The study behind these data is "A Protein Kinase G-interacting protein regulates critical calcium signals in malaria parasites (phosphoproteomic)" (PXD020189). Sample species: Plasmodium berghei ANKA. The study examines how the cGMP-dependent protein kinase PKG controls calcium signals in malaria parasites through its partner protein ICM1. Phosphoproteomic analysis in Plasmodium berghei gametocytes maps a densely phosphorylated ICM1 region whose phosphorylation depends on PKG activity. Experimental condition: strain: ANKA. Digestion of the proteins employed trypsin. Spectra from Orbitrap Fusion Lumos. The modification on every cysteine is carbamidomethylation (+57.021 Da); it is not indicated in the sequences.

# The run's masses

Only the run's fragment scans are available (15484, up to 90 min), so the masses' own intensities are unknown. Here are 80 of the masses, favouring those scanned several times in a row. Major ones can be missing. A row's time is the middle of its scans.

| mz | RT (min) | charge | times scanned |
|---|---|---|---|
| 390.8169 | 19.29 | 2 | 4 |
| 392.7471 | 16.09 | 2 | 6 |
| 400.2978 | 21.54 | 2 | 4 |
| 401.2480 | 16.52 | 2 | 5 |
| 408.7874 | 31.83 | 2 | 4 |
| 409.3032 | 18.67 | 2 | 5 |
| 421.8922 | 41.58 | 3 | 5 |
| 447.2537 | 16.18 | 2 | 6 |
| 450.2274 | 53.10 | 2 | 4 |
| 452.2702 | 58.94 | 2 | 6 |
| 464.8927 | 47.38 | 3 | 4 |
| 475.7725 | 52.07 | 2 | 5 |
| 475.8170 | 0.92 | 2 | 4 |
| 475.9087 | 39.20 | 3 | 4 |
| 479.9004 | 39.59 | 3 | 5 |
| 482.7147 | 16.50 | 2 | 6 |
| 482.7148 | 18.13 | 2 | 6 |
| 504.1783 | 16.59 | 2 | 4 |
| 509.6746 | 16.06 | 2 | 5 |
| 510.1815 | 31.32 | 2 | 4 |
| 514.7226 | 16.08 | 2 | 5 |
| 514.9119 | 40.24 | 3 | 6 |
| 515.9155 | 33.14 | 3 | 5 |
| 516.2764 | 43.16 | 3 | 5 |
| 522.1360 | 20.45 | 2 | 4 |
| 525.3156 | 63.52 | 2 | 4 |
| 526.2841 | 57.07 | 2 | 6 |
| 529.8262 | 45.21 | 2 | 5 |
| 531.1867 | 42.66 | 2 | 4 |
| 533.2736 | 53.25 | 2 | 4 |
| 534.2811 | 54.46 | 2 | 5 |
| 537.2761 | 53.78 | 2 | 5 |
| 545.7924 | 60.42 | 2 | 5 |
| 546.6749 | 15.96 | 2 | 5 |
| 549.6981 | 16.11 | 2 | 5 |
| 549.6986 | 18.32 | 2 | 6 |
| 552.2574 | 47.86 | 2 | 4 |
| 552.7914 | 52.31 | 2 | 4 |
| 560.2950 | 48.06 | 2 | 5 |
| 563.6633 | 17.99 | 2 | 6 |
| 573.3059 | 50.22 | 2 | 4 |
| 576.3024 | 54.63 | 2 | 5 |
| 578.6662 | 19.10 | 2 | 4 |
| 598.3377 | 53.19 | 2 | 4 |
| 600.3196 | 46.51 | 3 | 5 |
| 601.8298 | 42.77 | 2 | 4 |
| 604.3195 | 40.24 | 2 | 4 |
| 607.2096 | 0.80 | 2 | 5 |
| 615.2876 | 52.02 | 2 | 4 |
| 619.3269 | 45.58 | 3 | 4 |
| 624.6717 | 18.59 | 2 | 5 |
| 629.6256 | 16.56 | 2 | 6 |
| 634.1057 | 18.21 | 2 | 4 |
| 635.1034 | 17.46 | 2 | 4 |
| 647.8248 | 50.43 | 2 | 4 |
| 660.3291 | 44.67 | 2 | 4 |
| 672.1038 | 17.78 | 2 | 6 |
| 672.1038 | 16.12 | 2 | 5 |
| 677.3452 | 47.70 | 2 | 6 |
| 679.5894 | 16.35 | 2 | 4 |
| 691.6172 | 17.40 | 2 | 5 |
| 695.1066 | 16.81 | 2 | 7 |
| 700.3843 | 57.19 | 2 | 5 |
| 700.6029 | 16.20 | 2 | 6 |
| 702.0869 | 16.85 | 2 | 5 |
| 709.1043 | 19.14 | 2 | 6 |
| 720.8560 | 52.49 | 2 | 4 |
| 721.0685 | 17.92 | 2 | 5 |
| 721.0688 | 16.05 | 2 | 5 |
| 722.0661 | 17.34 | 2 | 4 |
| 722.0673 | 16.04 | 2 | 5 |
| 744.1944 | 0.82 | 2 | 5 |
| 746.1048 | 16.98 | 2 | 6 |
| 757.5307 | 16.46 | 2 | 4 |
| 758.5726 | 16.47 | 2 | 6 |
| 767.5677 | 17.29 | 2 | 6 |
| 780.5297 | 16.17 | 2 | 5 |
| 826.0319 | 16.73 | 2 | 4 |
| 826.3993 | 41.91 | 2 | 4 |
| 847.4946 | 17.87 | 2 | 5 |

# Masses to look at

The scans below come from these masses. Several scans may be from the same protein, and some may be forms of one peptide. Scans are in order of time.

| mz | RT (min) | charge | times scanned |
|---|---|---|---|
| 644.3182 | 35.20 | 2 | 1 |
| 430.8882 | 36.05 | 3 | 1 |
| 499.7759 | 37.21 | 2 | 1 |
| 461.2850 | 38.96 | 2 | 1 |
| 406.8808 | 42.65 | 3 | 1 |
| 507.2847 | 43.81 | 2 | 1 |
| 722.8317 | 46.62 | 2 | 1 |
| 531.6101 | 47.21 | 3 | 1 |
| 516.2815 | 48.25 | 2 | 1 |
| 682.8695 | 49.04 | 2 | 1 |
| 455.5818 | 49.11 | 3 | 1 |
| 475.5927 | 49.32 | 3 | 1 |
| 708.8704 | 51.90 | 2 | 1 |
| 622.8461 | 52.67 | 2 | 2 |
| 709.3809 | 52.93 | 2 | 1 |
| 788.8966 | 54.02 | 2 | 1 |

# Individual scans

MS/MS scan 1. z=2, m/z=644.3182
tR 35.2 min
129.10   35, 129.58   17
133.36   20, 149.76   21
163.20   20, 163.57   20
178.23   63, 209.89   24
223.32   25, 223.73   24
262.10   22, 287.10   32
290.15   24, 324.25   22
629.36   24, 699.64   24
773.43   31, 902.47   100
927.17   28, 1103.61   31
Best candidate: GDNVEANATQIR
Certainty: 90%
From: Phospholipid-transporting ATPase (PBANKA_1434800, A0A509AQN4)
Fragment assignments: 902.47 -> y(8); 287.10 -> b(3); 773.43 -> y(7)

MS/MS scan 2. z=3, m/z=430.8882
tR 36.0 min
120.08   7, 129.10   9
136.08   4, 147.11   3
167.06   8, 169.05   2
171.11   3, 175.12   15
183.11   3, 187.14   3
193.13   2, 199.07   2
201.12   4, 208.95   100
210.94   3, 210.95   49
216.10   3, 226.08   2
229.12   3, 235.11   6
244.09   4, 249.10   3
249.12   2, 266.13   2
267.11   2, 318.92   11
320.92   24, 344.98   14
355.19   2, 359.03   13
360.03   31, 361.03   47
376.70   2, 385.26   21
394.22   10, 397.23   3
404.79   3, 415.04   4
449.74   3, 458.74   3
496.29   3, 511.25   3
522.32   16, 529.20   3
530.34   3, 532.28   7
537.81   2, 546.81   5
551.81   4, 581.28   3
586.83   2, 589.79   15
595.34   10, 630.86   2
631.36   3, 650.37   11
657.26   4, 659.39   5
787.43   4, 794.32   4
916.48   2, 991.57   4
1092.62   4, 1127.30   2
Best candidate: KMDEHDFIKK
Certainty: 90%
From: Uncharacterized protein (PBANKA_1438500, A0A509AS79)
Fragment assignments: 650.37 -> y(5); 394.22 -> y(6)(2+); 120.08 -> imm. F; 787.43 -> y(6); 244.09 -> b(4)-NH3(2+); 449.74 -> y(7)-H2O(2+); 147.11 -> y(1); 458.74 -> y(7)(2+); 916.48 -> y(7)

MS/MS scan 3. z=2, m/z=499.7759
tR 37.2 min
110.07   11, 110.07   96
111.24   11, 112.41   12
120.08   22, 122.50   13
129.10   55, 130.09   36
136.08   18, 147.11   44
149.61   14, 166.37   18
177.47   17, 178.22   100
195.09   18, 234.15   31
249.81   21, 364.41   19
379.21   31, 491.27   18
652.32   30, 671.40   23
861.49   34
Best candidate: HGAIICISK
Certainty: 99%
From: Uncharacterized protein (PBANKA_1333300, A0A509AQ55)
Fragment assignments: 110.07 -> imm. H; 129.10 -> y(1)-H2O; 147.11 -> y(1); 130.09 -> y(1)-NH3; 861.49 -> y(8); 379.21 -> b(4); 234.15 -> y(2); 652.32 -> b(6); 491.27 -> precursor-NH3(2+); 195.09 -> b(2)

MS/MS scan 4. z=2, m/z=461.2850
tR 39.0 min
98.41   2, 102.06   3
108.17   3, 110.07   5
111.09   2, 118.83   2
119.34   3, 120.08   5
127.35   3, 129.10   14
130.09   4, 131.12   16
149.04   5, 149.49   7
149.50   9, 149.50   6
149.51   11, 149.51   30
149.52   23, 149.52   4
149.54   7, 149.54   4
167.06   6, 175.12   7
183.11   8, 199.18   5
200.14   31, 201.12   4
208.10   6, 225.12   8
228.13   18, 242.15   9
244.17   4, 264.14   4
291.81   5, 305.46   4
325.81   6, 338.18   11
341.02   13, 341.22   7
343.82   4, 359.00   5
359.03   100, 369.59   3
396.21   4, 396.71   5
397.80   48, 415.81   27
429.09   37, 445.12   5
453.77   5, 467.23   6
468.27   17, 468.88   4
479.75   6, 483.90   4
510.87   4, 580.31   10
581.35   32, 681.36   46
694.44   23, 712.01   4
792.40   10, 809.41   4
Best candidate: NLILVHGR
Certainty: 45%
Other possibilities: anything else (prob. 55%)
From: Phospholipid-transporting ATPase (PBANKA_1434800, A0A509AQN4), if the peptide is right
Fragment assignments: 581.35 -> y(5); 200.14 -> a(2); 694.44 -> y(6); 228.13 -> b(2); 468.27 -> y(4); 341.22 -> b(3); 175.12 -> y(1); 110.07 -> imm. H
Probable co-eluting peptide: LQTIEYR (2+, m/z 461.75): 242.15 -> b(2); 338.18 -> y(2); 467.23 -> y(3); 580.31 -> y(4); 681.36 -> y(5); 809.41 -> y(6)

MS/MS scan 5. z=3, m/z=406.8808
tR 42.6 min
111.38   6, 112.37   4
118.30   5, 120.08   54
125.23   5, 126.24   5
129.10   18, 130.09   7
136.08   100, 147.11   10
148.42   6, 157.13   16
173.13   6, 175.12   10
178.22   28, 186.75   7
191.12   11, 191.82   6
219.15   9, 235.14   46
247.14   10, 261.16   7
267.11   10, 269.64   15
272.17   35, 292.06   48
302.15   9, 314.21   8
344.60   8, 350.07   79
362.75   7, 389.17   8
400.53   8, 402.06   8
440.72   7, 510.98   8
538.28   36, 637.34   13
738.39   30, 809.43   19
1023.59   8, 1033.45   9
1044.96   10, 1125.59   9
Best candidate: YVFATVHEPR
Certainty: 95%
From: Uncharacterized protein (PBANKA_1023800, A0A509ARA0)
Fragment assignments: 136.08 -> imm. Y; 120.08 -> imm. F; 235.14 -> a(2); 538.28 -> y(4); 272.17 -> y(2); 738.39 -> y(6); 809.43 -> y(7); 269.64 -> y(4)(2+); 637.34 -> y(5); 175.12 -> y(1); 247.14 -> int VF; 267.11 -> int HE; 219.15 -> int VF-CO

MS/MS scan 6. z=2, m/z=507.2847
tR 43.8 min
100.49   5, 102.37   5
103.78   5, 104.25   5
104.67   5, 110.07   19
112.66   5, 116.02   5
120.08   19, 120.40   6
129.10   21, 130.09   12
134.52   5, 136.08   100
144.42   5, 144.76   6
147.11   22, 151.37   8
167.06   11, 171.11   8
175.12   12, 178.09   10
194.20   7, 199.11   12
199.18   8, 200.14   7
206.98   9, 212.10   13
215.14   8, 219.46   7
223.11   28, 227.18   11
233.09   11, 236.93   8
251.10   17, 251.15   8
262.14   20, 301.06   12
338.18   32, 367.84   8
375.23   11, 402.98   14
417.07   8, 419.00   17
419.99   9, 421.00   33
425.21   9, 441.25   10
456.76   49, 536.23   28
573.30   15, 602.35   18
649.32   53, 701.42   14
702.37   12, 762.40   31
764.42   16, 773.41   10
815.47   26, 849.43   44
Best candidate: TPNVNIIDK
Certainty: 99%
From: Phospholipid-transporting ATPase (PBANKA_1434800, A0A509AQN4)
Fragment assignments: 456.76 -> y(8)(2+); 815.47 -> y(7); 147.11 -> y(1); 129.10 -> y(1)-H2O; 262.14 -> y(2); 602.35 -> y(5); 701.42 -> y(6); 199.11 -> b(2); 130.09 -> y(1)-NH3; 375.23 -> y(3); 441.25 -> int NVNI; 425.21 -> int PNVN; 171.11 -> a(2)

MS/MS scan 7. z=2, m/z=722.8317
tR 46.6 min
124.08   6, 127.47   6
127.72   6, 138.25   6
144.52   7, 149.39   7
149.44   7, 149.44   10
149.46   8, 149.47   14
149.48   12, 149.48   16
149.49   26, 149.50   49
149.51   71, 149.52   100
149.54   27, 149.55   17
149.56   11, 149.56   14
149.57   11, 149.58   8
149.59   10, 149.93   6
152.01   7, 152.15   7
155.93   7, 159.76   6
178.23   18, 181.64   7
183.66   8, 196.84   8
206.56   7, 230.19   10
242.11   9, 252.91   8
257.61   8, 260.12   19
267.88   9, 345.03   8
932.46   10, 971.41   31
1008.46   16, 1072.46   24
Best candidate: TGTLTCNVM[Oxidation]EFR
Certainty: 90%
From: Phospholipid-transporting ATPase (PBANKA_1434800, A0A509AQN4)
Fragment assignments: 971.41 -> y(7); 1072.46 -> y(8); 260.12 -> b(3); 1008.46 -> y(8)-CH4SO; 242.11 -> b(3)-H2O

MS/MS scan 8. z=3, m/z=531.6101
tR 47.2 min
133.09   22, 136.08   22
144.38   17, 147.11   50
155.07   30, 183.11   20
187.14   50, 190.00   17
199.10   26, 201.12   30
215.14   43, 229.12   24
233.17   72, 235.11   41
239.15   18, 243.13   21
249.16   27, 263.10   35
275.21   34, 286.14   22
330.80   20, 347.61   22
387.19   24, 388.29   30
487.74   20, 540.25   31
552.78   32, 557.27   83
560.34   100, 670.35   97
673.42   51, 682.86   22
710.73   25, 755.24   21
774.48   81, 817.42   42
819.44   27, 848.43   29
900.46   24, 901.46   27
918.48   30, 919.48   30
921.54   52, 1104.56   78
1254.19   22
Best candidate: IDFITNENEEIKK
Certainty: 90%
From: Uncharacterized protein (PBANKA_1333300, A0A509AQ55)
Fragment assignments: 1104.56 -> y(9); 147.11 -> y(1); 275.21 -> y(2); 552.78 -> y(9)(2+); 201.12 -> a(2); 388.29 -> y(3); 229.12 -> b(2); 682.86 -> y(11)(2+)
Probable co-eluting peptide: KGNQEIFTLGDIKK (3+, m/z 530.97): 557.27 -> b(5); 560.34 -> y(5); 670.35 -> b(6); 673.42 -> y(6); 774.48 -> y(7); 817.42 -> b(7); 918.48 -> b(8); 921.54 -> y(8)

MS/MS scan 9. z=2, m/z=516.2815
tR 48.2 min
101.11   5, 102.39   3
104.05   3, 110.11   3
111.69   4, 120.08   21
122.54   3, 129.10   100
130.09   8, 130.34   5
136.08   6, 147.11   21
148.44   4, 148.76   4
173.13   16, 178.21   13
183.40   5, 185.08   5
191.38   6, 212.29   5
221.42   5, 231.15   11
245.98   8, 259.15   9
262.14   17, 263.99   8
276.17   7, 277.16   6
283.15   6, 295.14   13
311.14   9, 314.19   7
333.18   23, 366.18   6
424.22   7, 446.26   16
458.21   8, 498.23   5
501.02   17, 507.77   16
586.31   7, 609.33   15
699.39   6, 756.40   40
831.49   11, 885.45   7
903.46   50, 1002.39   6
Best candidate: KFFYLADK
Certainty: 99%
From: Phospholipid-transporting ATPase (PBANKA_1434800, A0A509AQN4)
Fragment assignments: 129.10 -> y(1)-H2O; 903.46 -> y(7); 756.40 -> y(6); 333.18 -> y(3); 120.08 -> imm. F; 147.11 -> y(1); 262.14 -> y(2); 507.77 -> precursor-NH3(2+); 446.26 -> y(4); 609.33 -> y(5); 295.14 -> int FF; 311.14 -> int FY; 259.15 -> b(2)-NH3; 458.21 -> int FFY; 130.09 -> y(1)-NH3; 885.45 -> b(7); 424.22 -> int FYL; 276.17 -> b(2); 586.31 -> b(4); 699.39 -> b(5); 277.16 -> int YL; 136.08 -> imm. Y; 283.15 -> int FY-CO; 101.11 -> a(1)

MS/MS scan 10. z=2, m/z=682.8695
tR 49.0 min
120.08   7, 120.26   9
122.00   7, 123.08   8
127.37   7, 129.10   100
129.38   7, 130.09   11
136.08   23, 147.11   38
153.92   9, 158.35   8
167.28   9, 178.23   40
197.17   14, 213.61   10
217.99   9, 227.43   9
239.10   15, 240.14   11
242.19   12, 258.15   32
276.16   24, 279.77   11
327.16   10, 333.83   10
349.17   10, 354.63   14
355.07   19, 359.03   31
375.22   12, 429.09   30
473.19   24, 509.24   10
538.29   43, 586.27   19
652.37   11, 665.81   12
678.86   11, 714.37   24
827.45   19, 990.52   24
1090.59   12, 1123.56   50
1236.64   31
Best candidate: KLDEDIIYVEK
Certainty: 99%
From: Phospholipid-transporting ATPase (PBANKA_1434800, A0A509AQN4)
Fragment assignments: 129.10 -> y(1)-H2O; 1123.56 -> y(9); 538.29 -> y(4); 147.11 -> y(1); 258.15 -> y(2)-H2O; 1236.64 -> y(10); 473.19 -> int LDED; 990.52 -> b(8); 276.16 -> y(2); 714.37 -> b(6); 136.08 -> imm. Y; 827.45 -> b(7); 242.19 -> b(2); 375.22 -> y(3); 130.09 -> y(1)-NH3; 349.17 -> b(6)-NH3(2+)

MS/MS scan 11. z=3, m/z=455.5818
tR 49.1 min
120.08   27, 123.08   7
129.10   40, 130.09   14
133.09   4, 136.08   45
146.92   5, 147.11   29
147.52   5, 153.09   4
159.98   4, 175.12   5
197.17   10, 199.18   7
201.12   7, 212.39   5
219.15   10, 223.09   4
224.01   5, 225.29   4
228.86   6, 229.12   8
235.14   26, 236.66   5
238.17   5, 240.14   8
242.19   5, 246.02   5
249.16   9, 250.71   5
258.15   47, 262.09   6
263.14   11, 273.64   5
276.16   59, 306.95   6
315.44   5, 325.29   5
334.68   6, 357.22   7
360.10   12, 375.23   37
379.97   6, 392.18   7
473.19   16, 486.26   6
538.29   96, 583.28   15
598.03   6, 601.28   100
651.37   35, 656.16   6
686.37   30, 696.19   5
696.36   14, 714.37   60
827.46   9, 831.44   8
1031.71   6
Same neutral mass as scan 10, at another charge and at about the same time. Recurring here: that scan's b(2), b(6), b(7), y(1), y(2), y(3) and y(4).
Best candidate: KLDEDIIYVEK
Certainty: 99%
From: Phospholipid-transporting ATPase (PBANKA_1434800, A0A509AQN4)
Fragment assignments: 601.28 -> b(5); 538.29 -> y(4); 714.37 -> b(6); 276.16 -> y(2); 258.15 -> y(2)-H2O; 136.08 -> imm. Y; 129.10 -> y(1)-H2O; 375.23 -> y(3); 651.37 -> y(5); 686.37 -> a(6); 147.11 -> y(1); 235.14 -> int YV-CO; 473.19 -> int LDED; 583.28 -> b(5)-H2O; 696.36 -> b(6)-H2O; 130.09 -> y(1)-NH3; 360.10 -> int DED; 263.14 -> int YV; 827.46 -> b(7); 229.12 -> int LD; 201.12 -> int LD-CO; 357.22 -> b(3); 392.18 -> int YVE; 486.26 -> b(4); 242.19 -> b(2)

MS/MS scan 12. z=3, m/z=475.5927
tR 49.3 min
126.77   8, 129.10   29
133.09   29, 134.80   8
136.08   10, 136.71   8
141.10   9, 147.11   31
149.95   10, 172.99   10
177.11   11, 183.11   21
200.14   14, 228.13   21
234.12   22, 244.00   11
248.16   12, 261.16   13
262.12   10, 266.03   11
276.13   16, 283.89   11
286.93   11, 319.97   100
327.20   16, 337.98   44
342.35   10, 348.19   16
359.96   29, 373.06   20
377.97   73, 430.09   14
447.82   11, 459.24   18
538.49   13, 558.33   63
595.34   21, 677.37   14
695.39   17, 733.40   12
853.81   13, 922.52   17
Best candidate: INFQNIHPLSNK
Certainty: 99%
From: Uncharacterized protein (PBANKA_1023800, A0A509ARA0)
Fragment assignments: 558.33 -> y(5); 147.11 -> y(1); 129.10 -> y(1)-H2O; 228.13 -> b(2); 922.52 -> y(8); 695.39 -> y(6); 348.19 -> y(3); 200.14 -> a(2); 677.37 -> y(6)-H2O; 261.16 -> y(2)

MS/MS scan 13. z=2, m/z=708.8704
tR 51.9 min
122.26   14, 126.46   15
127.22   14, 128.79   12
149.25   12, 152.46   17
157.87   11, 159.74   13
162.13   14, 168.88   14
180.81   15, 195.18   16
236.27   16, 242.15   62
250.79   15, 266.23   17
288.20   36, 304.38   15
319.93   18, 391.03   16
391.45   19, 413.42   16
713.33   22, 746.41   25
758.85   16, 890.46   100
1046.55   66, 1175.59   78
Best candidate: LQEGVGSTIEDLR
Certainty: 90%
From: Phospholipid-transporting ATPase (PBANKA_1434800, A0A509AQN4)
Fragment assignments: 890.46 -> y(8); 1175.59 -> y(11); 1046.55 -> y(10); 242.15 -> b(2); 288.20 -> y(2); 746.41 -> y(6)

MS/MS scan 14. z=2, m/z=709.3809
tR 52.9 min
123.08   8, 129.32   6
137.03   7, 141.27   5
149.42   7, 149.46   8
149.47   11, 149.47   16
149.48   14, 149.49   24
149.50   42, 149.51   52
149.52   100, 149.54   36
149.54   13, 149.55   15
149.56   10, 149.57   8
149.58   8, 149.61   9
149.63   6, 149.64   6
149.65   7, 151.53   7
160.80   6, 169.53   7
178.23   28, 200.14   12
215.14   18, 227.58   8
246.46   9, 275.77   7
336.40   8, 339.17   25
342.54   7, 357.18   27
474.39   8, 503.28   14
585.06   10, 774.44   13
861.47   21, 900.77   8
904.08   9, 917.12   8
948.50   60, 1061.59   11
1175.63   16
Best candidate: ELNISSSAIEQVK
Certainty: 99%
From: Phospholipid-transporting ATPase (PBANKA_1434800, A0A509AQN4)
Fragment assignments: 948.50 -> y(9); 357.18 -> b(3); 339.17 -> b(3)-H2O; 861.47 -> y(8); 215.14 -> a(2); 1175.63 -> y(11); 503.28 -> y(4); 774.44 -> y(7); 1061.59 -> y(10)

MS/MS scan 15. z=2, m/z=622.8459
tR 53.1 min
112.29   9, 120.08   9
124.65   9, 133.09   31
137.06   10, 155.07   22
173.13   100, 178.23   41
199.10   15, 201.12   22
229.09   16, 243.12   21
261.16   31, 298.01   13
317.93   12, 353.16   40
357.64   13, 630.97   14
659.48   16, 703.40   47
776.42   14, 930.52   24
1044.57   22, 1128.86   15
Best candidate: SINNIDITLNK
Certainty: 90%
From: Uncharacterized protein (PBANKA_1023800, A0A509ARA0)
Fragment assignments: 173.13 -> a(2); 703.40 -> y(6); 261.16 -> y(2); 1044.57 -> y(9); 201.12 -> b(2); 229.09 -> int NN

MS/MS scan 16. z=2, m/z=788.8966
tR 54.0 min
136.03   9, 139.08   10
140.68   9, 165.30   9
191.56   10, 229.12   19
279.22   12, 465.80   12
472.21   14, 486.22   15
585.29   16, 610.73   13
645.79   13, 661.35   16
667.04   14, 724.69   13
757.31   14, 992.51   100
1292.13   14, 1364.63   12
Best candidate: VEENIPSFGESIQK
Certainty: 90%
From: Phospholipid-transporting ATPase (PBANKA_1434800, A0A509AQN4)
Fragment assignments: 992.51 -> y(9); 229.12 -> b(2); 661.35 -> y(6); 585.29 -> b(5); 486.22 -> int EENI; 472.21 -> b(4)

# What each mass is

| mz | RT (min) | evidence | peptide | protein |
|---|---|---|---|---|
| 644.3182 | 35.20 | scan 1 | GDNVEANATQIR | Phospholipid-transporting ATPase (A0A509AQN4) |
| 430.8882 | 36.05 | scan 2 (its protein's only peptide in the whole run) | KMDEHDFIKK | Uncharacterized protein (A0A509AS79) (rests on one peptide) |
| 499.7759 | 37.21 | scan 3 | HGAIICISK | Uncharacterized protein (A0A509AQ55) |
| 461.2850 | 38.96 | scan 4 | NLILVHGR (only a guess) | Phospholipid-transporting ATPase (A0A509AQN4), if the peptide is right |
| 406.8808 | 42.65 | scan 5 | YVFATVHEPR | Uncharacterized protein (A0A509ARA0) |
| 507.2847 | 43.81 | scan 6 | TPNVNIIDK | Phospholipid-transporting ATPase (A0A509AQN4) |
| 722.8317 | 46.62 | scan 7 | TGTLTCNVM[Oxidation]EFR | Phospholipid-transporting ATPase (A0A509AQN4) |
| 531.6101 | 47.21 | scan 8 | IDFITNENEEIKK | Uncharacterized protein (A0A509AQ55) |
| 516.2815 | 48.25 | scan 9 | KFFYLADK | Phospholipid-transporting ATPase (A0A509AQN4) |
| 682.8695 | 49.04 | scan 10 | KLDEDIIYVEK | Phospholipid-transporting ATPase (A0A509AQN4) |
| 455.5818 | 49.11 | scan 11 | KLDEDIIYVEK | Phospholipid-transporting ATPase (A0A509AQN4) |
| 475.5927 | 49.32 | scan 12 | INFQNIHPLSNK | Uncharacterized protein (A0A509ARA0) |
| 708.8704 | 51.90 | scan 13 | LQEGVGSTIEDLR | Phospholipid-transporting ATPase (A0A509AQN4) |
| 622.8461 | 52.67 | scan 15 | SINNIDITLNK | Uncharacterized protein (A0A509ARA0) |
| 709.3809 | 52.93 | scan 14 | ELNISSSAIEQVK | Phospholipid-transporting ATPase (A0A509AQN4) |
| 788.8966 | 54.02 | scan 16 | VEENIPSFGESIQK | Phospholipid-transporting ATPase (A0A509AQN4) |

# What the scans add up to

- Scans 1, 6, 7, 9, 10, 11, 13, 14 and 16: 8 peptides of Phospholipid-transporting ATPase (PBANKA_1434800, A0A509AQN4). These scans cover residues 7-18, 497-510, 609-620, 661-669, 836-848, 996-1008, 1058-1068 and 1137-1144 of its 1515 residues. Scan 4 may belong here too.
- Scans 3 and 8: 2 peptides of Uncharacterized protein (PBANKA_1333300, A0A509AQ55). These scans cover residues 103-115 and 900-908 of its 2151 residues.
- Scans 5, 12 and 15: 3 peptides of Uncharacterized protein (PBANKA_1023800, A0A509ARA0). These scans cover residues 527-538, 1241-1250 and 1404-1414 of its 1902 residues.